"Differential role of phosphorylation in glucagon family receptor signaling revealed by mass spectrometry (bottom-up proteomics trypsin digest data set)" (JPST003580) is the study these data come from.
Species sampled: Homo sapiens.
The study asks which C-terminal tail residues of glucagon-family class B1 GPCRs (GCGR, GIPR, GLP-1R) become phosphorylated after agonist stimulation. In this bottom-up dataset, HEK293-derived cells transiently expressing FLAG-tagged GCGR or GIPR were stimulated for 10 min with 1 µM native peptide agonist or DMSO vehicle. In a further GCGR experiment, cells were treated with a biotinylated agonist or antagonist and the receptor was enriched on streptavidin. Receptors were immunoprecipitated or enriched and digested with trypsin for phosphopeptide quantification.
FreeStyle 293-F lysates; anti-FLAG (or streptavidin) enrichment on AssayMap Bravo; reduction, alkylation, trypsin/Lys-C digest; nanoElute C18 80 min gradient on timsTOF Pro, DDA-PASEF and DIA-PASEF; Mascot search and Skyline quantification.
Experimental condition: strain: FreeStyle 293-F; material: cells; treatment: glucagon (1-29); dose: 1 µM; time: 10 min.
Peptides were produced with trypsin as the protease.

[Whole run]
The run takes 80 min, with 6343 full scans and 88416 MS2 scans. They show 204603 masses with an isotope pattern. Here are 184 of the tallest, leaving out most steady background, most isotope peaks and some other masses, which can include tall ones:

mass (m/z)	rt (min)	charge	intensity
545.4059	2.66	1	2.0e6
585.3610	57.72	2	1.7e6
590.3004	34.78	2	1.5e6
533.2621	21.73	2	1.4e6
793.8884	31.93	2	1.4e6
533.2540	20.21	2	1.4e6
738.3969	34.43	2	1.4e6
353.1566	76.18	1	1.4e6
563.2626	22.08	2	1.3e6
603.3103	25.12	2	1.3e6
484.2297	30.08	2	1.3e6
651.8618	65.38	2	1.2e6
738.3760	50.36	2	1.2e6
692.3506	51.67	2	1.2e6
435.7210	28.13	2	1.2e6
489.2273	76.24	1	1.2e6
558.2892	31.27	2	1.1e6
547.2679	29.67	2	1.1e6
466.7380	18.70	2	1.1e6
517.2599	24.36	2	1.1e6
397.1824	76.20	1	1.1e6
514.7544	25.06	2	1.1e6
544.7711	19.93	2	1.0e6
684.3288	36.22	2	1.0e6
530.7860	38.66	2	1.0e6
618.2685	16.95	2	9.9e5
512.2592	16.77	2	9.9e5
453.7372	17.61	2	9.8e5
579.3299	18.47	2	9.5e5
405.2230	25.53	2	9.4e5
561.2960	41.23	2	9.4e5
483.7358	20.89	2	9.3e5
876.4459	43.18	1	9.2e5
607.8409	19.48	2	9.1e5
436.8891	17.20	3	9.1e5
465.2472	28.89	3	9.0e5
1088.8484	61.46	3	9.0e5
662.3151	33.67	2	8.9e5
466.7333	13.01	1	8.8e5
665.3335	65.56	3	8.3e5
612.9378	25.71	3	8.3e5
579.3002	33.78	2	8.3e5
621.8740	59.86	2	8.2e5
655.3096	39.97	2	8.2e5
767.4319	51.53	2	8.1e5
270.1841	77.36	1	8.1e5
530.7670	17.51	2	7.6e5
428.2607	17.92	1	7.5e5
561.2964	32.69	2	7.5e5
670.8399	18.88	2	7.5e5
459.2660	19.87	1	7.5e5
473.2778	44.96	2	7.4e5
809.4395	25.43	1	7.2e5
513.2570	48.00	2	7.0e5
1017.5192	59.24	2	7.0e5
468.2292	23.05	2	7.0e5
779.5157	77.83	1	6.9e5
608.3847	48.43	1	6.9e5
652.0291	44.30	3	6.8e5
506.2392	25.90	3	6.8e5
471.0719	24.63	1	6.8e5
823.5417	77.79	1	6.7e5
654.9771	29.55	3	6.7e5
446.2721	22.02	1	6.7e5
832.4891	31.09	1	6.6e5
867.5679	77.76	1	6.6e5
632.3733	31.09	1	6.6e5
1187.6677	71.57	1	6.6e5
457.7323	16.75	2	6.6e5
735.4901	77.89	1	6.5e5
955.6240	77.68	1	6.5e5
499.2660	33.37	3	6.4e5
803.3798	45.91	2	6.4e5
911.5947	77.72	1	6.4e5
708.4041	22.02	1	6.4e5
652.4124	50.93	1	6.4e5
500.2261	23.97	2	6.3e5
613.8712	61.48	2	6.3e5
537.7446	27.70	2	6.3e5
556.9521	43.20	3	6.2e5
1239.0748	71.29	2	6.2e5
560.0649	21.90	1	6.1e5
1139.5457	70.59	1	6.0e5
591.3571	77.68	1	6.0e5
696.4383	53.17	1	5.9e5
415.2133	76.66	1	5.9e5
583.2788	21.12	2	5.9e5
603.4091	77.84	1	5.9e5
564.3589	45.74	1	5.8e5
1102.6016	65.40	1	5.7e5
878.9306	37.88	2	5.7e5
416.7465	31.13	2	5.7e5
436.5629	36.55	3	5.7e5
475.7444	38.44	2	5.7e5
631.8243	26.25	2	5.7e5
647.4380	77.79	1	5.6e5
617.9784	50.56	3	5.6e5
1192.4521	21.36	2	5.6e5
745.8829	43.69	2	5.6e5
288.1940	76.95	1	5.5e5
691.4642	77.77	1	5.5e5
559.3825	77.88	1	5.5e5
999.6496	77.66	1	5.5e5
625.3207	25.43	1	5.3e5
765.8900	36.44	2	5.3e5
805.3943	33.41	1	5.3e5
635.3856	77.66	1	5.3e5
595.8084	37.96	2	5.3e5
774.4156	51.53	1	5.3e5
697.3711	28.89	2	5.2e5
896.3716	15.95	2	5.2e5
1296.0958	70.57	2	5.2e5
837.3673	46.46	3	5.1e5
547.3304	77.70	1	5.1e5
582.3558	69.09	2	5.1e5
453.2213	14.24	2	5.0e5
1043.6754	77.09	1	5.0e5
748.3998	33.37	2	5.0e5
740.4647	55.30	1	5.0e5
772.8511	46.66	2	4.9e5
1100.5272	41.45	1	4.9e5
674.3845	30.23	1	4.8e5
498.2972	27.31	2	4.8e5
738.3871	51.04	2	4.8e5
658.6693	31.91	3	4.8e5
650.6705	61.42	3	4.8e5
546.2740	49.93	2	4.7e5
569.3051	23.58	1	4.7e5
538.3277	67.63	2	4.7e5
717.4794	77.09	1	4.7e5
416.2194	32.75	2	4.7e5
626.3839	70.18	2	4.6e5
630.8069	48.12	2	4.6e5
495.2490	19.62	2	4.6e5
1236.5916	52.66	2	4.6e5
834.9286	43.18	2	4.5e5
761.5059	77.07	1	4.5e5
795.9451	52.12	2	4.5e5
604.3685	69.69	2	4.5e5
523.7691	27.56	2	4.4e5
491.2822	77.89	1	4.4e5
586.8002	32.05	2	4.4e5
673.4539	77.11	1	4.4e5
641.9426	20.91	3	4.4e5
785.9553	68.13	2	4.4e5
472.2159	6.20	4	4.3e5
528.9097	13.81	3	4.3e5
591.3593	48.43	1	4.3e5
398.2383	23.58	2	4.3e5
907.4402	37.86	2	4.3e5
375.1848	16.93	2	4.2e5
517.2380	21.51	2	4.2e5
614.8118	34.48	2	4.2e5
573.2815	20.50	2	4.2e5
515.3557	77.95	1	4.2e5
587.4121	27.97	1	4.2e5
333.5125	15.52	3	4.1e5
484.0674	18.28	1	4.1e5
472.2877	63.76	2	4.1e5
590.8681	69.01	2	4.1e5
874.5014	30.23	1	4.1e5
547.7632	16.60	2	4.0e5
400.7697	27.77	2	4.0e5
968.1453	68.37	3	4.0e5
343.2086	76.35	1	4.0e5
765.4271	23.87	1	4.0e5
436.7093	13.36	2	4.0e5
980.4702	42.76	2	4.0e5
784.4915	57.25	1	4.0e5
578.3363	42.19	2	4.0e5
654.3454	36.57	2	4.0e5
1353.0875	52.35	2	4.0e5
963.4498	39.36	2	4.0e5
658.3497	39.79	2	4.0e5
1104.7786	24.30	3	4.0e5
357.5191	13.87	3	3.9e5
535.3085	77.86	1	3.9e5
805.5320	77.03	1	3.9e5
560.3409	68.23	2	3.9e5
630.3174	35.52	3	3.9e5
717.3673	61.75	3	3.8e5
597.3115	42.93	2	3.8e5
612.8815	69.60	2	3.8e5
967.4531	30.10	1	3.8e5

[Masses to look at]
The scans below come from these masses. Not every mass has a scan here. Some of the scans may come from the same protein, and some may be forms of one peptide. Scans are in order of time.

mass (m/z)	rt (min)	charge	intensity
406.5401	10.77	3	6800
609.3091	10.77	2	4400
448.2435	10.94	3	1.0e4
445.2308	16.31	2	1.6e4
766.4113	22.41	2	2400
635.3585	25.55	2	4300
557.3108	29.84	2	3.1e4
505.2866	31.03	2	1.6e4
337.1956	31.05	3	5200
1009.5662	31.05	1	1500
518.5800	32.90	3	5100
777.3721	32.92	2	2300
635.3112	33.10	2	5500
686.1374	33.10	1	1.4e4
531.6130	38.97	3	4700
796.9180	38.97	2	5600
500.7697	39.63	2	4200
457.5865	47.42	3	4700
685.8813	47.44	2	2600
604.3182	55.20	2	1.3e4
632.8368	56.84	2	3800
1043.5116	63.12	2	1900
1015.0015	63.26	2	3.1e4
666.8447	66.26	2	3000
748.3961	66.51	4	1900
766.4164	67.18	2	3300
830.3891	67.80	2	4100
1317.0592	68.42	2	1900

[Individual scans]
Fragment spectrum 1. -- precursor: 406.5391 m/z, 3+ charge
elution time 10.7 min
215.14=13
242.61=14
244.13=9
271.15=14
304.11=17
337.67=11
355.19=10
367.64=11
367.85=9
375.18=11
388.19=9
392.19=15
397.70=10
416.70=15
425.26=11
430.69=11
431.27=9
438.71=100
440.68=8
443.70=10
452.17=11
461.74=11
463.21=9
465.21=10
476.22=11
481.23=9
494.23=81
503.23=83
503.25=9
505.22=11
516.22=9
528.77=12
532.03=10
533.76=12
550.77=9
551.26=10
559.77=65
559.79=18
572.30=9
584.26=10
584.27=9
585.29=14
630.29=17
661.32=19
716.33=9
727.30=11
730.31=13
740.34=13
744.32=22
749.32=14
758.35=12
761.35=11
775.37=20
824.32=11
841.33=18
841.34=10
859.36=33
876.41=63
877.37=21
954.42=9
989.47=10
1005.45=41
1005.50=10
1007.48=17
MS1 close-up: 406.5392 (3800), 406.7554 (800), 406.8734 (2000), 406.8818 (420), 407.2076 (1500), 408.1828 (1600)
Ion assignments: 505.22 -> y4 | 661.32 -> y5 +R | 775.37 -> y6 +N | 388.19 -> y6^2 | 876.41 -> y7 +T | 438.71 -> y7^2 | 1005.45 -> y8 +E | 503.23 -> y8^2 | 559.77 -> y9^2 +I | 244.13 -> y2-18 | 758.35 -> y6-17 | 494.23 -> y8-18^2 | 550.77 -> y9-18^2 | 551.26 -> y9-17^2
Potential peptides:
1) VIETNRENDK, probability 99%

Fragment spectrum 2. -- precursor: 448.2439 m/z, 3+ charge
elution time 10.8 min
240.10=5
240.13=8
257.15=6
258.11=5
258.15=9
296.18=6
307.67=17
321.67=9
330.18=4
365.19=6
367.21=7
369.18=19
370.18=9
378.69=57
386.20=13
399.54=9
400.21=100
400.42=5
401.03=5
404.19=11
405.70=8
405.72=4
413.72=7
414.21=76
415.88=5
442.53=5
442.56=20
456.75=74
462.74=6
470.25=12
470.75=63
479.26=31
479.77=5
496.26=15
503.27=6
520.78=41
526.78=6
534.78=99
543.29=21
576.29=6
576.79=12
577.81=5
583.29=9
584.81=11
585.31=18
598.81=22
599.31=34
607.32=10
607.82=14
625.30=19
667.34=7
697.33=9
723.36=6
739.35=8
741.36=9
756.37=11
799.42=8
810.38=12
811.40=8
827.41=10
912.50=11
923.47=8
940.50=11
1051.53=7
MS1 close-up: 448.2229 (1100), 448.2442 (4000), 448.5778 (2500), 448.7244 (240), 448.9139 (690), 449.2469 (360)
Ion assignments: 257.15 -> b4^2 | 321.67 -> b5^2 +E | 756.37 -> b6 +N | 378.69 -> b6^2 | 827.41 -> b7 +A | 414.21 -> b7^2 | 940.50 -> b8 +L | 470.75 -> b8^2 | 534.78 -> b9^2 +Q | 598.81 -> b10^2 +Q | 258.15 -> y2-17 | 386.20 -> y3-17 | 584.81 -> y10-18^2 | 296.18 -> b2-17 | 496.26 -> b4-17 | 625.30 -> b5-17 | 739.35 -> b6-17 | 370.18 -> b6-17^2 | 810.38 -> b7-17 | 405.70 -> b7-17^2 | 923.47 -> b8-17 | 1051.53 -> b9-17 | 799.42 -> a7 | 912.50 -> a8 | 442.56 -> p-17^3
Potential peptides:
1) RRAEENALQQK, probability 99%

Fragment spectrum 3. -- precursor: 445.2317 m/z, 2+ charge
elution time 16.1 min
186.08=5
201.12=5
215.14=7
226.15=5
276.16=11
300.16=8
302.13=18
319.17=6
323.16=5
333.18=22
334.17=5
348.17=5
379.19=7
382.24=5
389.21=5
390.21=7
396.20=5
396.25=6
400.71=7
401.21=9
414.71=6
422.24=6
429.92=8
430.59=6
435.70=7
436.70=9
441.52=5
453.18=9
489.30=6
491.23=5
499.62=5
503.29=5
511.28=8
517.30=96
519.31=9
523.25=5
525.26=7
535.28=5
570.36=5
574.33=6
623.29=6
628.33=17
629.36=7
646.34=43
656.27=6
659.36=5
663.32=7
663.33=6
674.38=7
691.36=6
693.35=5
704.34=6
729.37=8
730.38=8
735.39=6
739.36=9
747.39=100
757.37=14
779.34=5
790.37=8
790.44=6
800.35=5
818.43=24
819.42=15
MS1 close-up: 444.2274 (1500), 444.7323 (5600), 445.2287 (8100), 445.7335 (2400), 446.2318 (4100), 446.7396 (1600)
Ion assignments: 276.16 -> y2 +EK | 333.18 -> y3 +G | 517.30 -> y5 +AL | 646.34 -> y6 +E | 747.39 -> y7 +T | 818.43 -> y8 +A | 628.33 -> y6-18 | 729.37 -> y7-18 | 400.71 -> y8-18^2 | 401.21 -> y8-17^2 | 300.16 -> internal LGE | 302.13 -> internal ATE
Potential peptides:
1) AATEALGEK, probability 90%

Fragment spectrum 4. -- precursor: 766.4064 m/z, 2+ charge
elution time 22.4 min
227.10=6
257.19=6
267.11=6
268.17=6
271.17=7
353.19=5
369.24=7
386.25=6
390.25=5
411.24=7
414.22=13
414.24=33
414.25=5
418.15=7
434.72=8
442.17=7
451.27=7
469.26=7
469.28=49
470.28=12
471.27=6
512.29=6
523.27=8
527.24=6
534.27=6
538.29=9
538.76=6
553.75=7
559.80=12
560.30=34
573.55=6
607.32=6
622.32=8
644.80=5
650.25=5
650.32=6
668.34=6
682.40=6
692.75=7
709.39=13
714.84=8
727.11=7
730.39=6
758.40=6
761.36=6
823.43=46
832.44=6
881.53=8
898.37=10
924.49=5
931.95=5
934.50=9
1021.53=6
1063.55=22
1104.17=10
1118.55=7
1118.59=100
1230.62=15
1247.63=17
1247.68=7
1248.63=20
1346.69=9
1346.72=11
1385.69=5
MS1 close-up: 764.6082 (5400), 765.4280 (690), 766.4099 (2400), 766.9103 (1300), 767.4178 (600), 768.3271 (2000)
Ion assignments: 469.28 -> y5 | 823.43 -> y8 +PQE | 924.49 -> y9 +T | 1021.53 -> y10 +P | 1118.59 -> y11 +P | 559.80 -> y11^2 | 1247.63 -> y12 +E | 1346.69 -> y13 +V | 414.24 -> b3 +[Carbamidomethyl]-KVE | 709.39 -> b6 +PPT | 934.50 -> b8 +PQ | 1063.55 -> b9 +E | 1385.69 -> b13 | 1230.62 -> y12-17 | 268.17 -> b2-17 | 523.27 -> b9-18^2 | 257.19 -> a2 | 650.32 -> internal PPTPQE | 1248.63 -> y12 13C
Potential peptides:
1) [Carbamidomethyl]-KVEPPTPQEPGPAK, probability 70%
2) K[Carbamidomethyl]VEPPTPQEPGPAK, probability 15%
The fragments leave the site open.

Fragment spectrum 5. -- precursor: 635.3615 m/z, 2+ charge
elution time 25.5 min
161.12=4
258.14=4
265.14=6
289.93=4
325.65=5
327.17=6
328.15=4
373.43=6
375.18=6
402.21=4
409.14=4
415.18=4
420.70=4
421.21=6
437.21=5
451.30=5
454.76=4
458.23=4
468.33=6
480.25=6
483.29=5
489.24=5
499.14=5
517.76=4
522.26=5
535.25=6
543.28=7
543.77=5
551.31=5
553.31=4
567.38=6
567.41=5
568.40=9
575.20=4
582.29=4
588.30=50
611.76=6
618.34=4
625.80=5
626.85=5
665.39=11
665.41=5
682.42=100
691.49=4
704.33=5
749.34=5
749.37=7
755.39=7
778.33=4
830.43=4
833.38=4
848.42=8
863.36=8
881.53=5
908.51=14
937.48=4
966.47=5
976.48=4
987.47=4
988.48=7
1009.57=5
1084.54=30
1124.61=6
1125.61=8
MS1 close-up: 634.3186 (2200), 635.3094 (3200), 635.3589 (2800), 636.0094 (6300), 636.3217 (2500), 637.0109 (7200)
Ion assignments: 588.30 -> y5 | 468.33 -> b4 | 682.42 -> b6 +VD | 908.51 -> b8 +PE | 454.76 -> b8^2 | 1009.57 -> b9 +T | 451.30 -> b4-17 | 665.39 -> b6-17 | 553.31 -> b10-18^2 | 626.85 -> p-17^2 | 328.15 -> internal PET
Potential peptides:
1) RVVIVDPETNK, probability 90%

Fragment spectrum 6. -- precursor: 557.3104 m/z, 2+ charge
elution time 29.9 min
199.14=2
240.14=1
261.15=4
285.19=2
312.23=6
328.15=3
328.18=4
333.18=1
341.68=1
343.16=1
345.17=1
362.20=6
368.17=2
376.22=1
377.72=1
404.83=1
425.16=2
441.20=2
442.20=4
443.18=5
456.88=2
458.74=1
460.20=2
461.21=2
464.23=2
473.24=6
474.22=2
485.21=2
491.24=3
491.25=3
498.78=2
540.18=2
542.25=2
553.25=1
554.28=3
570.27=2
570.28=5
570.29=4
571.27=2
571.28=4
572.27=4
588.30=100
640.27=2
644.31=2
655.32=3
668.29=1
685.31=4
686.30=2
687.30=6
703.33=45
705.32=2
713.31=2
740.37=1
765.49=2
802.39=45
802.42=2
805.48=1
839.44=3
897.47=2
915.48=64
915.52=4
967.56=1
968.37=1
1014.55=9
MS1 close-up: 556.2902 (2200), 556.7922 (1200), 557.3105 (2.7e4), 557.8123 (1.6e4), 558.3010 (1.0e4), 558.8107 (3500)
Ion assignments: 261.15 -> y2 +NK | 362.20 -> y3 +T | 491.25 -> y4 +E | 588.30 -> y5 +P | 703.33 -> y6 +D | 802.39 -> y7 +V | 915.48 -> y8 +I | 1014.55 -> y9 +V | 199.14 -> b2 +VV | 312.23 -> b3 +I | 345.17 -> y3-17 | 473.24 -> y4-18 | 474.22 -> y4-17 | 570.29 -> y5-18 | 571.28 -> y5-17 | 685.31 -> y6-18 | 686.30 -> y6-17 | 343.16 -> y6-18^2 | 897.47 -> y8-18 | 328.15 -> internal PET | 328.18 -> internal IVD | 443.18 -> internal DPET
Potential peptides:
1) VVIVDPETNK, probability 99%

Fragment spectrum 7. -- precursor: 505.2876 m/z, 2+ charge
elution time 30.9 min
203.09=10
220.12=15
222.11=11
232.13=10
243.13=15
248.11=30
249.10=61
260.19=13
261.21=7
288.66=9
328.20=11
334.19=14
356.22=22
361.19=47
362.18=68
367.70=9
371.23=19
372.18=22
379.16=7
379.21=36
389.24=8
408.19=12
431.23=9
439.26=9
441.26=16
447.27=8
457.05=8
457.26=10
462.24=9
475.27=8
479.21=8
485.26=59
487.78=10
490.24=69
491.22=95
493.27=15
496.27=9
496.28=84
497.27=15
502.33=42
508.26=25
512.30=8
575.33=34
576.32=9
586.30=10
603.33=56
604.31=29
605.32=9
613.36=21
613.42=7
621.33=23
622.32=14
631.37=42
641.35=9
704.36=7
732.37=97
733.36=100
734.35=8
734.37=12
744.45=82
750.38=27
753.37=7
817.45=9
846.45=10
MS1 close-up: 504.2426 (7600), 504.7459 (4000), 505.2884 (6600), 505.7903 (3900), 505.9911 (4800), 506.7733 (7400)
Ion assignments: 389.24 -> y3 +ELK | 502.33 -> y4 +I | 631.37 -> y5 +E | 744.45 -> y6 +L | 441.26 -> y7^2 +H | 379.21 -> b3 +QHL | 508.26 -> b4 +E | 621.33 -> b5 +I | 750.38 -> b6 +E | 371.23 -> y3-18 | 613.36 -> y5-18 | 248.11 -> b2-18 | 249.10 -> b2-17 | 361.19 -> b3-18 | 362.18 -> b3-17 | 490.24 -> b4-18 | 491.22 -> b4-17 | 603.33 -> b5-18 | 604.31 -> b5-17 | 732.37 -> b6-18 | 733.36 -> b6-17 | 846.45 -> b7-17 | 496.28 -> p-18^2 | 356.22 -> internal LEI | 372.18 -> internal EIE | 485.26 -> internal LEIE
Potential peptides:
1) QHLEIELK, probability 99%

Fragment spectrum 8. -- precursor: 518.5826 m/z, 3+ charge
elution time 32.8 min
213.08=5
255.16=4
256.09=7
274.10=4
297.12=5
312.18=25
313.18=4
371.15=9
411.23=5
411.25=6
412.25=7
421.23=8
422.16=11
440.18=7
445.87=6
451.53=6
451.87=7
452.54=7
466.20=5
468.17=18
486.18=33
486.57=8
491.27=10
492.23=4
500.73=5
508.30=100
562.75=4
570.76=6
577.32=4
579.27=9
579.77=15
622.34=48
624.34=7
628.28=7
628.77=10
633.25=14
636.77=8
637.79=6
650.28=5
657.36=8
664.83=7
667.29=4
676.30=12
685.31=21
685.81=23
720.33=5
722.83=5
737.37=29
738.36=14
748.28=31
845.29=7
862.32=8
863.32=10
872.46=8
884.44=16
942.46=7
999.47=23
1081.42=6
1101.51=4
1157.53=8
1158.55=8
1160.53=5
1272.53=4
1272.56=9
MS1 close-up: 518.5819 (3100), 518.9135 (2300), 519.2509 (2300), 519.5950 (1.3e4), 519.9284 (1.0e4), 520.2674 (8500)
Ion assignments: 312.18 -> y2 +HR | 411.25 -> y3 +V | 508.30 -> y4 +P | 622.34 -> y5 +N | 737.37 -> y6 +D | 884.44 -> y7 +F | 999.47 -> y8 +D | 1157.53 -> y10 +GT | 579.27 -> y10^2 | 1272.56 -> y11 +D | 636.77 -> y11^2 | 685.31 -> y12^2 +P | 491.27 -> y4-17 | 720.33 -> y6-17 | 570.76 -> y10-17^2 | 676.30 -> y12-18^2 | 371.15 -> internal PDGT | 486.18 -> internal PDGTD | 633.25 -> internal PDGTDF | 685.81 -> y12^2 13C
Potential peptides:
1) LAPDGTDFDNPVHR, probability 99%

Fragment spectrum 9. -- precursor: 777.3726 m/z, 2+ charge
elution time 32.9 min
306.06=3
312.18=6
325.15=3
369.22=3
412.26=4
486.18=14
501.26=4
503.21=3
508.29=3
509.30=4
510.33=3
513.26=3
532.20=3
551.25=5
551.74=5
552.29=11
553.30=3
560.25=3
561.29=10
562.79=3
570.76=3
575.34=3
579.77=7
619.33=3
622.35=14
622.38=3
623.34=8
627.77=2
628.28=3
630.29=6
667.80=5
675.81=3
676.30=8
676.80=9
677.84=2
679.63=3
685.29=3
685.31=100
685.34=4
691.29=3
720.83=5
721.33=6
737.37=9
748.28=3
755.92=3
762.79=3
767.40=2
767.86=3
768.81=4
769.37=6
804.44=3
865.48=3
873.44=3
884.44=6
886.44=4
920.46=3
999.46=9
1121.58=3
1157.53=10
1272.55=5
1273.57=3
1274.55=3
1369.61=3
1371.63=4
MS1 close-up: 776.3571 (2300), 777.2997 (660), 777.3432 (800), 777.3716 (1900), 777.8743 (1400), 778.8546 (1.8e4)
The same neutral mass as scan 8, in a different charge state and at about the same time. The peaks in common include that scan's y2, y5, y6, y7, y8, y10, y11 and y12^2.
Ion assignments: 312.18 -> y2 +HR | 622.35 -> y5 +NPV | 737.37 -> y6 +D | 884.44 -> y7 +F | 999.46 -> y8 +D | 1157.53 -> y10 +GT | 1272.55 -> y11 +D | 1369.61 -> y12 +P | 685.31 -> y12^2 | 720.83 -> y13^2 +A | 627.77 -> y11-18^2 | 676.30 -> y12-18^2 | 676.80 -> y12-17^2 | 486.18 -> internal PDGTD | 628.28 -> y11-18^2 13C | 721.33 -> y13^2 13C
Potential peptides:
1) LAPDGTDFDNPVHR, probability 99%

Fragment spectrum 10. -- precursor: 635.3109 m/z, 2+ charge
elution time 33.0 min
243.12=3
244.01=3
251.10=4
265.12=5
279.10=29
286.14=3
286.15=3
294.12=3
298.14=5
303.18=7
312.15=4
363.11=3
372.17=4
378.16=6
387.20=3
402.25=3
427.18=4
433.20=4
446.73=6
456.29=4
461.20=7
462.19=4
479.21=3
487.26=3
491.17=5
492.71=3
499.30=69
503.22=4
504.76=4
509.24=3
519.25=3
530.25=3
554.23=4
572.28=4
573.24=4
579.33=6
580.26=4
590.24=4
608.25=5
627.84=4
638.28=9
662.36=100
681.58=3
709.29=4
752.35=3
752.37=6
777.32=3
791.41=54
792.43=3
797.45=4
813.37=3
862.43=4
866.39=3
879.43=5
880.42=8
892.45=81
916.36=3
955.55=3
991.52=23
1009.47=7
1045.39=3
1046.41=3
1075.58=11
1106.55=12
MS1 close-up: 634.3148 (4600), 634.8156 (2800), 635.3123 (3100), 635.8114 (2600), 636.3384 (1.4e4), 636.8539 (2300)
Ion assignments: 303.18 -> y2 +QR | 402.25 -> y3 +V | 499.30 -> y4 +P | 662.36 -> y5 +Y | 791.41 -> y6 +E | 892.45 -> y7 +T | 446.73 -> y7^2 | 991.52 -> y8 +V | 1106.55 -> y9 +D | 279.10 -> b2 +YD | 378.16 -> b3 +V | 479.21 -> b4 +T | 608.25 -> b5 +E | 286.15 -> y2-17 | 387.20 -> y6-18^2 | 487.26 -> y8-18^2 | 461.20 -> b4-18 | 590.24 -> b5-18 | 251.10 -> a2 | 580.26 -> a5
Potential peptides:
1) YDVTEYPVQR, probability 99%

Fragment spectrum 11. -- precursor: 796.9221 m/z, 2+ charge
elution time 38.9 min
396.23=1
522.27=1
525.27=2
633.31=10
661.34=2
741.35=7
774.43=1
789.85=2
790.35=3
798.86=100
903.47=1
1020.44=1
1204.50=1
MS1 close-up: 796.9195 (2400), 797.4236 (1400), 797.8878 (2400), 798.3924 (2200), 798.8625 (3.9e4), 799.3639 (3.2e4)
Ion assignments: 1020.44 -> b8
Potential peptides:
1) VRNNYDEEIISLK, probability 60%

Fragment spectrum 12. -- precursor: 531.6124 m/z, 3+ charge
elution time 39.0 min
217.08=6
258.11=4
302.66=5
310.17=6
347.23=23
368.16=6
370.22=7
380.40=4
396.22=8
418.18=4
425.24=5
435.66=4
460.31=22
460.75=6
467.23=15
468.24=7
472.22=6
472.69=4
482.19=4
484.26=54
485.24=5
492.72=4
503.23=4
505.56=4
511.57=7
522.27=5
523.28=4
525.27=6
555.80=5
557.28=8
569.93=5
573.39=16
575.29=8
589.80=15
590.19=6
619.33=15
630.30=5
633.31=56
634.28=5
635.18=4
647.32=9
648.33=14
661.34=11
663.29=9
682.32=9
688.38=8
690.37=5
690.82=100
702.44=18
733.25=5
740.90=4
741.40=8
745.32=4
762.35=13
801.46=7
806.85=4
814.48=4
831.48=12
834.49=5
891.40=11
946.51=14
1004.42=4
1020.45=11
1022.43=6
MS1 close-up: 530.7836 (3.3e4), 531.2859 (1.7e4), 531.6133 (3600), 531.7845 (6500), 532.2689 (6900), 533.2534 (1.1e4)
Ion assignments: 347.23 -> y3 +SLK | 460.31 -> y4 +I | 573.39 -> y5 +I | 702.44 -> y6 +E | 831.48 -> y7 +E | 946.51 -> y8 +D | 370.22 -> b3 +VRN | 484.26 -> b4 +N | 647.32 -> b5 +Y | 762.35 -> b6 +D | 891.40 -> b7 +E | 1020.45 -> b8 +E | 467.23 -> b4-17 | 630.30 -> b5-17 | 745.32 -> b6-17 | 619.33 -> a5
Potential peptides:
1) VRNNYDEEIISLK, probability 99%

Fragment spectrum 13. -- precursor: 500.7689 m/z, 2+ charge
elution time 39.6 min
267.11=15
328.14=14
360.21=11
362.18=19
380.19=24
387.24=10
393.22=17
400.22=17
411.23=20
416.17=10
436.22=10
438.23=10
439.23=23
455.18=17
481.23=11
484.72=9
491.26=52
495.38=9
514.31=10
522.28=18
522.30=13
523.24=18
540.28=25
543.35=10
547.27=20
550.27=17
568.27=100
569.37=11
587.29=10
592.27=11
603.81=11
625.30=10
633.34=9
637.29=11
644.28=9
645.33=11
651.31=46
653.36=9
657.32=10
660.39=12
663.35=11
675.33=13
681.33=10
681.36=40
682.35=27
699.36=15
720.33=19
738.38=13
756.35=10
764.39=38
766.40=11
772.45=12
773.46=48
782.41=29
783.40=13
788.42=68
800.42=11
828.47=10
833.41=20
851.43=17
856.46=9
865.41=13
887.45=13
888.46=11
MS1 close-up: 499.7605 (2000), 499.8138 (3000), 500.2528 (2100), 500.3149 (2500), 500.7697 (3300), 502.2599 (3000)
Ion assignments: 699.36 -> y6 | 800.42 -> y7 +T | 887.45 -> y8 +S | 439.23 -> b4 | 568.27 -> b5 +E | 681.36 -> b6 +L | 782.41 -> b7 +T | 550.27 -> b5-18 | 663.35 -> b6-18 | 764.39 -> b7-18 | 851.43 -> b8-18 | 540.28 -> a5 | 653.36 -> a6 | 362.18 -> internal HEL-18 | 380.19 -> internal HEL
Potential peptides:
1) LSTHELTSL, probability 99%

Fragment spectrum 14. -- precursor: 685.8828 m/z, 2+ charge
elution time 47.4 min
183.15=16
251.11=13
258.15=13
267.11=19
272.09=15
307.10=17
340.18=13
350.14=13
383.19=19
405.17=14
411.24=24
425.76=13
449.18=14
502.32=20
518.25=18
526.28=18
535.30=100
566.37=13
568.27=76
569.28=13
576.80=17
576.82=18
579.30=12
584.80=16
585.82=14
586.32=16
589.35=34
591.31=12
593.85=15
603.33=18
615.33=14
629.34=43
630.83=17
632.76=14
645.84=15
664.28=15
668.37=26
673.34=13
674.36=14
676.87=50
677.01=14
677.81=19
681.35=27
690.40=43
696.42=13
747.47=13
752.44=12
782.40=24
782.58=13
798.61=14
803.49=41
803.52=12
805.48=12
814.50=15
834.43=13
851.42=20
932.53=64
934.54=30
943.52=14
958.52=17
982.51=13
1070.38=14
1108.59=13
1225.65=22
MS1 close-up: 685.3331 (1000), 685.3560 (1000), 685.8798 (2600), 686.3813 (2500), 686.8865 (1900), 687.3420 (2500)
Against scan 13, this peptide measures about 370.23 Da heavier. Recurring here: that scan's b5, b6 and b7.
Ion assignments: 502.32 -> y4 | 589.35 -> y5 +S | 690.40 -> y6 +T | 803.49 -> y7 +L | 932.53 -> y8 +E | 535.30 -> y9^2 +H | 585.82 -> y10^2 +T | 629.34 -> y11^2 +S | 568.27 -> b5 | 681.35 -> b6 +L | 782.40 -> b7 +T | 982.51 -> b9 +SL | 258.15 -> y2-18 | 526.28 -> y9-18^2 | 576.82 -> y10-18^2 | 851.42 -> b8-18 | 676.87 -> p-18^2 | 267.11 -> internal HE | 586.32 -> y10^2 13C
Potential peptides:
1) LSTHELTSLLEK, probability 99%

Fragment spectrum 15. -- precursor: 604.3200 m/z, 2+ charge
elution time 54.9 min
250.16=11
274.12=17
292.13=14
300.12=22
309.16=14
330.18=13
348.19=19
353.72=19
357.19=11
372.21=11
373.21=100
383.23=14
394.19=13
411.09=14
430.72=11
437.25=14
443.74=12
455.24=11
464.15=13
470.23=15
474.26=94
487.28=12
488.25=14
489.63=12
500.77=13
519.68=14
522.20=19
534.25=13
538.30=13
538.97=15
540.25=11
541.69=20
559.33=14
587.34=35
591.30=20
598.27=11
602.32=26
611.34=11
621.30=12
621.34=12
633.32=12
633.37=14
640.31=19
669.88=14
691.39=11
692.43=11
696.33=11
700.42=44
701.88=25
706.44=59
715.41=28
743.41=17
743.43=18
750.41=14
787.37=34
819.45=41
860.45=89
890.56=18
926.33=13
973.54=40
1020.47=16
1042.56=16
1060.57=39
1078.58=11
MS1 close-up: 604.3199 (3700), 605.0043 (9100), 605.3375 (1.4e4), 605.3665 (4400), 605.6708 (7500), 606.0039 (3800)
Ion assignments: 373.21 -> y3 +PEK | 474.26 -> y4 +T | 587.34 -> y5 +L | 700.42 -> y6 +I | 860.45 -> y7 +C[Carbamidomethyl] | 430.72 -> y7^2 | 973.54 -> y8 +L | 487.28 -> y8^2 | 1060.57 -> y9 +S | 348.19 -> b3 +FSL | 621.30 -> b5 +C[Carbamidomethyl]I | 1042.56 -> y9-18 | 330.18 -> b3-18 | 488.25 -> internal C[Carbamidomethyl]ILT
Potential peptides:
1) FSLC[Carbamidomethyl]ILTPEK, probability 99%

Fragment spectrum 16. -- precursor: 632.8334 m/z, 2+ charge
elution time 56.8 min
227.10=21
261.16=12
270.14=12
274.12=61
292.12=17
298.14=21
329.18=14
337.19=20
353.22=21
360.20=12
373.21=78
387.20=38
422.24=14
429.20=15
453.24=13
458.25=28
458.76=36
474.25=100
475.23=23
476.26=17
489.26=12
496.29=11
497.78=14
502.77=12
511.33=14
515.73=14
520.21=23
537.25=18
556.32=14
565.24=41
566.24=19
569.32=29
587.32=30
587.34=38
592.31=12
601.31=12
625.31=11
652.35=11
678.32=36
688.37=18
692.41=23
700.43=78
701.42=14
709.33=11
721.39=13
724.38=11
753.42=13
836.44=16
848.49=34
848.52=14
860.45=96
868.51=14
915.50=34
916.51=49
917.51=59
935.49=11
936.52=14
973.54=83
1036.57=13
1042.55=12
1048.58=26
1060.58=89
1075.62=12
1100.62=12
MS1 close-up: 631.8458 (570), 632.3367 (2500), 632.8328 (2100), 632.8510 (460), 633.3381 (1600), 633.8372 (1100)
Compared with scan 15, the neutral mass is about 57.03 Da heavier. The peaks in common include that scan's y3, y4, y5, y6, y7, y8 and y9. Moved by the same mass: that scan's b5 to 678.32.
Ion assignments: 373.21 -> y3 +PEK | 474.25 -> y4 +T | 587.34 -> y5 +L | 700.43 -> y6 +I | 860.45 -> y7 +C[Carbamidomethyl] | 973.54 -> y8 +L | 1060.58 -> y9 +S | 292.12 -> b2 +[Carbamidomethyl]-FS | 565.24 -> b4 +LC[Carbamidomethyl] | 678.32 -> b5 +I | 569.32 -> y5-18 | 1042.55 -> y9-18 | 274.12 -> b2-18 | 387.20 -> b3-18 | 537.25 -> a4
Potential peptides:
1) [Carbamidomethyl]-FSLC[Carbamidomethyl]ILTPEK, probability 90%

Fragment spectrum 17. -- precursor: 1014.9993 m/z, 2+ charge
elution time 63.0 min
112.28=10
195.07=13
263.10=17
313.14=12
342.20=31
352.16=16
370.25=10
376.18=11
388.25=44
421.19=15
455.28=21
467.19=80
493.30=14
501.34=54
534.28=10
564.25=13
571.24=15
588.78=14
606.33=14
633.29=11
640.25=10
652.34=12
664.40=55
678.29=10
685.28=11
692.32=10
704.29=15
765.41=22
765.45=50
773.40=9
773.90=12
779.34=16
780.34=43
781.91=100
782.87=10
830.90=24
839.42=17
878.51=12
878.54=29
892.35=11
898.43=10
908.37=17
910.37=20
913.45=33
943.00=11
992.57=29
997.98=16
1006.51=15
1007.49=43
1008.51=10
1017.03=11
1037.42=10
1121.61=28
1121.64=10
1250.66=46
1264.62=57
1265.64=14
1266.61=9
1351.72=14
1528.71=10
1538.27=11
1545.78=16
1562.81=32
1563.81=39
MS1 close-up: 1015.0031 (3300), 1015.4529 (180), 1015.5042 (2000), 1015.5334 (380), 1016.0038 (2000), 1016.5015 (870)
Ion assignments: 388.25 -> y3 +QLK | 501.34 -> y4 +L | 664.40 -> y5 +Y | 765.45 -> y6 +T | 878.54 -> y7 +L | 992.57 -> y8 +N | 1121.61 -> y9 +E | 1250.66 -> y10 +E | 1351.72 -> y11 +T | 1562.81 -> y13 +PN | 781.91 -> y13^2 | 839.42 -> y14^2 +D | 352.16 -> b3 +GFF | 467.19 -> b4 +D | 564.25 -> b5 +P | 678.29 -> b6 +N | 779.34 -> b7 +T | 908.37 -> b8 +E | 1037.42 -> b9 +E | 370.25 -> y3-18 | 1545.78 -> y13-17 | 773.40 -> y13-17^2 | 830.90 -> y14-17^2 | 263.10 -> internal FD | 571.24 -> internal PNTEE | 685.28 -> internal PNTEEN | 773.90 -> y13-17^2 13C | 1563.81 -> y13 13C
Potential peptides:
1) GFFDPNTEENLTYLQLK, probability 99%

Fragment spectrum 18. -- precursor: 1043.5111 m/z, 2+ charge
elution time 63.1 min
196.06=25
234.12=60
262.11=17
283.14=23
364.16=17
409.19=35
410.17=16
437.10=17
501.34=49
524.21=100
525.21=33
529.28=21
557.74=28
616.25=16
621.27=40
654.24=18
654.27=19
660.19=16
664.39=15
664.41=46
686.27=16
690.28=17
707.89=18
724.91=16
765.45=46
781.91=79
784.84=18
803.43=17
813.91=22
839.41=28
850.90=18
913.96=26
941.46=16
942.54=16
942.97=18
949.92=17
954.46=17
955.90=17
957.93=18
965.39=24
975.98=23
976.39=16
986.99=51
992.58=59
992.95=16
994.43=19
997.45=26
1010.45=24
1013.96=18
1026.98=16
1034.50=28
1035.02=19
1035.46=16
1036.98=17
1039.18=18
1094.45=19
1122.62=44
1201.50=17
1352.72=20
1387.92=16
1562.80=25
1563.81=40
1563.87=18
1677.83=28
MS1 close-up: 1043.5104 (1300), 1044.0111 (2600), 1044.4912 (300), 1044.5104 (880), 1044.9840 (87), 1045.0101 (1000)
Relative to scan 17, this peptide measures about 57.02 Da heavier. Shared peaks include scan 17's y4, y5, y6, y8, y13, y13^2 and y14^2. Shifted by that mass: that scan's b3 to 409.19, b4 to 524.21, b5 to 621.27, b8 to 965.39, b9 to 1094.45.
Ion assignments: 501.34 -> y4 | 664.39 -> y5 +Y | 765.45 -> y6 +T | 992.58 -> y8 +NL | 1562.80 -> y13 | 781.91 -> y13^2 | 1677.83 -> y14 +D | 839.41 -> y14^2 | 409.19 -> b3 +[Carbamidomethyl]-GFF | 524.21 -> b4 +D | 621.27 -> b5 +P | 965.39 -> b8 +NTE | 1094.45 -> b9 +E | 234.12 -> a2 | 1034.50 -> p-18^2 | 1563.81 -> y13 13C
Potential peptides:
1) [Carbamidomethyl]-GFFDPNTEENLTYLQLK, probability 70%

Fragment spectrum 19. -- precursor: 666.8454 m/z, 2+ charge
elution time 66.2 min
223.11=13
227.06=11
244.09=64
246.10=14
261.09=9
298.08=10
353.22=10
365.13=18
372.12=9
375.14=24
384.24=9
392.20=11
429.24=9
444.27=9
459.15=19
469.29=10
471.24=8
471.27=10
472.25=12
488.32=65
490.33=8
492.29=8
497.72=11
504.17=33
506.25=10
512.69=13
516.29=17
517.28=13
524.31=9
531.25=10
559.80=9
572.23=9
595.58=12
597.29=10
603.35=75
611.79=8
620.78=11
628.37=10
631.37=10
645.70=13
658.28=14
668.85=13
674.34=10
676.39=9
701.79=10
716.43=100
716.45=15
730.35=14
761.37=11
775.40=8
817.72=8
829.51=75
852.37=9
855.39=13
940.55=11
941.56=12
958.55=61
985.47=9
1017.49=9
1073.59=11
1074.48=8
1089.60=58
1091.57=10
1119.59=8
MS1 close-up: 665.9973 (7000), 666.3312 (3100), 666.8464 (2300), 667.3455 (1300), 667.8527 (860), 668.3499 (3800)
Ion assignments: 488.32 -> y4 | 603.35 -> y5 +D | 716.43 -> y6 +L | 829.51 -> y7 +I | 958.55 -> y8 +E | 1089.60 -> y9 +M | 244.09 -> b2 +DQ | 375.14 -> b3 +M | 504.17 -> b4 +E | 730.35 -> b6 +IL | 940.55 -> y8-18 | 471.27 -> y8-17^2 | 227.06 -> b2-17 | 261.09 -> internal ME | 941.56 -> y8-18 13C
Potential peptides:
1) DQMEILDSLIR, probability 99%

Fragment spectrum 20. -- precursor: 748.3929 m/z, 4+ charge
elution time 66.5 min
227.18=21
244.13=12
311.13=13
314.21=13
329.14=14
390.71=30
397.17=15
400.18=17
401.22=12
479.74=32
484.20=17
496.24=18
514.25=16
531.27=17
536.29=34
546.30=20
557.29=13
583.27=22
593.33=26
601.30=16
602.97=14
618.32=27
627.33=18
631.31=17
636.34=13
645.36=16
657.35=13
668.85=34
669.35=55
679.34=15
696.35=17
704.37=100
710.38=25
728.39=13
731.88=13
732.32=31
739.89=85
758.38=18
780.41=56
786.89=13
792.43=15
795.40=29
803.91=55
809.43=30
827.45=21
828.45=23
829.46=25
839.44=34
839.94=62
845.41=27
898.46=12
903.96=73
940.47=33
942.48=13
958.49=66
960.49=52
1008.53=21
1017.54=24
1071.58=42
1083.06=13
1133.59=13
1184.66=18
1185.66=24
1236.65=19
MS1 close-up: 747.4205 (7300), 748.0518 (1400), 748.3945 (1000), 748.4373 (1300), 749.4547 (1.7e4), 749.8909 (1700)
Ion assignments: 546.30 -> y4 | 780.41 -> y6 +PH | 390.71 -> y6^2 | 1008.53 -> y8 +ID | 618.32 -> y11^2 +GGI | 668.85 -> y12^2 +T | 704.37 -> y13^2 +A | 739.89 -> y14^2 +A | 803.91 -> y15^2 +Q | 536.29 -> y15^3 | 839.44 -> y16^2 +A | 903.96 -> y17^2 +E | 602.97 -> y17^3 | 960.49 -> y18^2 +L | 227.18 -> b2 +LI | 314.21 -> b3 +S | 627.33 -> b6 +PES | 728.39 -> b7 +T | 827.45 -> b8 +V | 958.49 -> b9 +M | 1071.58 -> b10 +L | 1184.66 -> b11 +L | 795.40 -> y15-17^2 | 710.38 -> b7-18 | 809.43 -> b8-18 | 940.47 -> b9-18 | 244.13 -> internal AAT | 400.18 -> internal EAQA | 514.25 -> internal PESTV | 669.35 -> y12^2 13C | 839.94 -> y16^2 13C | 1185.66 -> b11 13C
Potential peptides:
1) LISPESTVMLLEAQAATGGIIDPHRNEK, probability 99%

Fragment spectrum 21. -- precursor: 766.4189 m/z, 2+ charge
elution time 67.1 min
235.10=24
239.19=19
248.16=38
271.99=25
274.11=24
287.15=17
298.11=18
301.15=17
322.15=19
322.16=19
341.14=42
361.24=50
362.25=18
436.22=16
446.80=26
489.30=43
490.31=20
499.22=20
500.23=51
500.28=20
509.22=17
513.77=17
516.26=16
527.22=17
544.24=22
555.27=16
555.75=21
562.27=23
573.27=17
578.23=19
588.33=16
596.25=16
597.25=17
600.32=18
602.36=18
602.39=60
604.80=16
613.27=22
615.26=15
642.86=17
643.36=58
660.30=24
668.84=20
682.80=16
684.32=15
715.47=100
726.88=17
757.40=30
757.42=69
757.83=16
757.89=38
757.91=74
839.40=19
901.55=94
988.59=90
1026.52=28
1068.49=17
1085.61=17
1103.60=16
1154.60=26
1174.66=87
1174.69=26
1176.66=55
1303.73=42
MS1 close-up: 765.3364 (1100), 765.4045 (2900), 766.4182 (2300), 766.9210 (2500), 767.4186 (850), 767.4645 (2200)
Ion assignments: 248.16 -> y2 +TK | 361.24 -> y3 +I | 489.30 -> y4 +Q | 602.39 -> y5 +L | 715.47 -> y6 +I | 901.55 -> y7 +W | 988.59 -> y8 +S | 1174.66 -> y9 +W | 544.24 -> b4 | 642.86 -> y10-18^2 | 643.36 -> y10-17^2 | 341.14 -> b3-17 | 527.22 -> b4-17 | 613.27 -> b5-18 | 1026.52 -> b8-17 | 516.26 -> a4 | 757.42 -> p-18^2 | 757.91 -> p-17^2 | 500.28 -> internal SWIL
Potential peptides:
1) QTQWSWILQITK, probability 99%

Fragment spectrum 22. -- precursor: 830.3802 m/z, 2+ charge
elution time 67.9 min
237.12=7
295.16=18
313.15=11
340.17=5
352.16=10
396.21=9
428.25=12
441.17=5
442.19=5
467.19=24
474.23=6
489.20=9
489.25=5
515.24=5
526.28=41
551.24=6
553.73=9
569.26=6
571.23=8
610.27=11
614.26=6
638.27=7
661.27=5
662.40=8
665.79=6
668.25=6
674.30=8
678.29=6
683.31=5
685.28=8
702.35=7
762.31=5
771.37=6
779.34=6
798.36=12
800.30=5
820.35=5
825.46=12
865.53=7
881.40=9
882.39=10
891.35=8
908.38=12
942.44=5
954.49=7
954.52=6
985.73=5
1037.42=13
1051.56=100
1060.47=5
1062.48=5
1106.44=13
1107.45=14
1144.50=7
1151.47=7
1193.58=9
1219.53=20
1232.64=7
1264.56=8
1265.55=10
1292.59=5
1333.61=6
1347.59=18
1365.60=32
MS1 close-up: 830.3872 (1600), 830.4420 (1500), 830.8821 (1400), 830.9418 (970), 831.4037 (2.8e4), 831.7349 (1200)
Relative to scan 17, this peptide measures about 369.24 Da lighter. The peaks in common include scan 17's b3, b4, b6, b7, b8 and b9. Moved by the same mass: scan 17's y5 to 295.16 (y2 here), y6 to 396.21 (y3 here), y13 to 1193.58 (y10 here).
Ion assignments: 295.16 -> y2 +YL | 396.21 -> y3 +T | 1193.58 -> y10 | 352.16 -> b3 +GFF | 467.19 -> b4 +D | 678.29 -> b6 +PN | 779.34 -> b7 +T | 908.38 -> b8 +E | 1037.42 -> b9 +E | 1151.47 -> b10 +N | 1264.56 -> b11 +L | 1365.60 -> b12 +T | 661.27 -> b6-17 | 762.31 -> b7-17 | 891.35 -> b8-17 | 1347.59 -> b12-18 | 313.15 -> internal PNT | 442.19 -> internal PNTE | 571.23 -> internal PNTEE | 685.28 -> internal PNTEEN | 1265.55 -> b11 13C
Potential peptides:
1) GFFDPNTEENLTYL, probability 99%

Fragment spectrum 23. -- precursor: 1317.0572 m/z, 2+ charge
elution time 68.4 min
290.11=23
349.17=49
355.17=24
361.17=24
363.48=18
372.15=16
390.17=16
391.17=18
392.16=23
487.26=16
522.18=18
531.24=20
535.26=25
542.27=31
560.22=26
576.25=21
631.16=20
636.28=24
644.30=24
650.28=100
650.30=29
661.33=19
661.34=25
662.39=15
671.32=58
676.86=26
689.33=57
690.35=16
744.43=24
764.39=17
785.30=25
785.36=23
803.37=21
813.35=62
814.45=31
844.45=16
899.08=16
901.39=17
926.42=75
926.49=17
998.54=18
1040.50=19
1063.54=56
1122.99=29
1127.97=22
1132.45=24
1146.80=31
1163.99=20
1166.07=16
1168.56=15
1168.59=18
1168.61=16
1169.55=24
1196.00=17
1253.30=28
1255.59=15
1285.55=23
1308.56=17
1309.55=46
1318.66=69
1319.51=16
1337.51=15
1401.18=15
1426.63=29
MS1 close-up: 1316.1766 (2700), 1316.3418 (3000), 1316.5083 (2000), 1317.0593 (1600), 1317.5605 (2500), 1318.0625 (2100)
Ion assignments: 349.17 -> y3 +SDK | 535.26 -> y4 +W | 650.28 -> y5 +D | 813.35 -> y6 +Y | 926.42 -> y7 +L | 1168.56 -> y9 +EL | 1426.63 -> y11 +EE | 1196.00 -> y18^2 | 390.17 -> b3 +EIM[Oxidation] | 576.25 -> b4 +W | 689.33 -> b5 +I | 803.37 -> b6 +N | 1163.99 -> y18-64^2 | 372.15 -> b3-18 | 671.32 -> b5-18 | 785.36 -> b6-18 | 901.39 -> b7-17 | 1319.51 -> b10-17 | 661.34 -> a5 | 1308.56 -> p-17^2
Potential peptides:
1) EIM[Oxidation]WINDC[Carbamidomethyl]EEEELLYDWSDK, probability 99%

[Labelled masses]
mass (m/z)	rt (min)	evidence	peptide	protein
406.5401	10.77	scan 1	VIETNRENDK	DSP
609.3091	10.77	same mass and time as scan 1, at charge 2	VIETNRENDK	DSP
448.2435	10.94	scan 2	RRAEENALQQK	DSP
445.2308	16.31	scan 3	AATEALGEK	MPRIP
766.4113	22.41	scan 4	[Carbamidomethyl]-KVEPPTPQEPGPAK (site uncertain)	MPRIP
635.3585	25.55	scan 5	RVVIVDPETNK	DSP
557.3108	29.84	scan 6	VVIVDPETNK	DSP
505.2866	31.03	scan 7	QHLEIELK	DSP
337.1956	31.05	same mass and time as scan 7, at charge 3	QHLEIELK	DSP
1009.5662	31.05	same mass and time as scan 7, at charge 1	QHLEIELK	DSP
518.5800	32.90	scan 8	LAPDGTDFDNPVHR	MPRIP
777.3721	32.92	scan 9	LAPDGTDFDNPVHR	MPRIP
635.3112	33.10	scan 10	YDVTEYPVQR	MPRIP
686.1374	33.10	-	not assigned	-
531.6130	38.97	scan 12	VRNNYDEEIISLK	DSP
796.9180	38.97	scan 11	VRNNYDEEIISLK (uncertain)	DSP, if the peptide is right
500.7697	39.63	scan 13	LSTHELTSL	MPRIP
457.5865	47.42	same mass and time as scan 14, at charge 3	LSTHELTSLLEK	MPRIP
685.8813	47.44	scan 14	LSTHELTSLLEK	MPRIP
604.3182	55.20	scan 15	FSLC[Carbamidomethyl]ILTPEK	MPRIP
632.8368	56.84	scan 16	[Carbamidomethyl]-FSLC[Carbamidomethyl]ILTPEK	MPRIP
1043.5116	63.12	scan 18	[Carbamidomethyl]-GFFDPNTEENLTYLQLK (uncertain)	DSP, if the peptide is right
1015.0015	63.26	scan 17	GFFDPNTEENLTYLQLK	DSP
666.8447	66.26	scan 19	DQMEILDSLIR	DSP
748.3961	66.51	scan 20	LISPESTVMLLEAQAATGGIIDPHRNEK	DSP
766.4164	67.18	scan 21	QTQWSWILQITK	DSP
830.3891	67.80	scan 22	GFFDPNTEENLTYL	DSP (or a close relative)
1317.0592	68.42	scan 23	EIM[Oxidation]WINDC[Carbamidomethyl]EEEELLYDWSDK	DSP

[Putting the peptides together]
- Scans 1, 2, 5, 6, 7, 12, 17, 19, 20, 21, 22 and 23: 12 peptides of Desmoplakin (DSP, P15924). These scans cover residues 116-126, 282-301, 355-366, 654-663, 1268-1278, 1289-1296, 1351-1363, 2039-2066, 2414-2430 and 2465-2475 of its 2871 residues. 1 of the peptides could also come from a close relative. Scans 11 and 18 may belong here too.
- Scans 3, 4, 8, 9, 10, 13, 14, 15 and 16: 7 peptides of Myosin phosphatase Rho-interacting protein (MPRIP, Q6WCQ1). These scans cover residues 52-65, 117-126, 161-174, 439-448, 670-681 and 968-976 of its 1025 residues.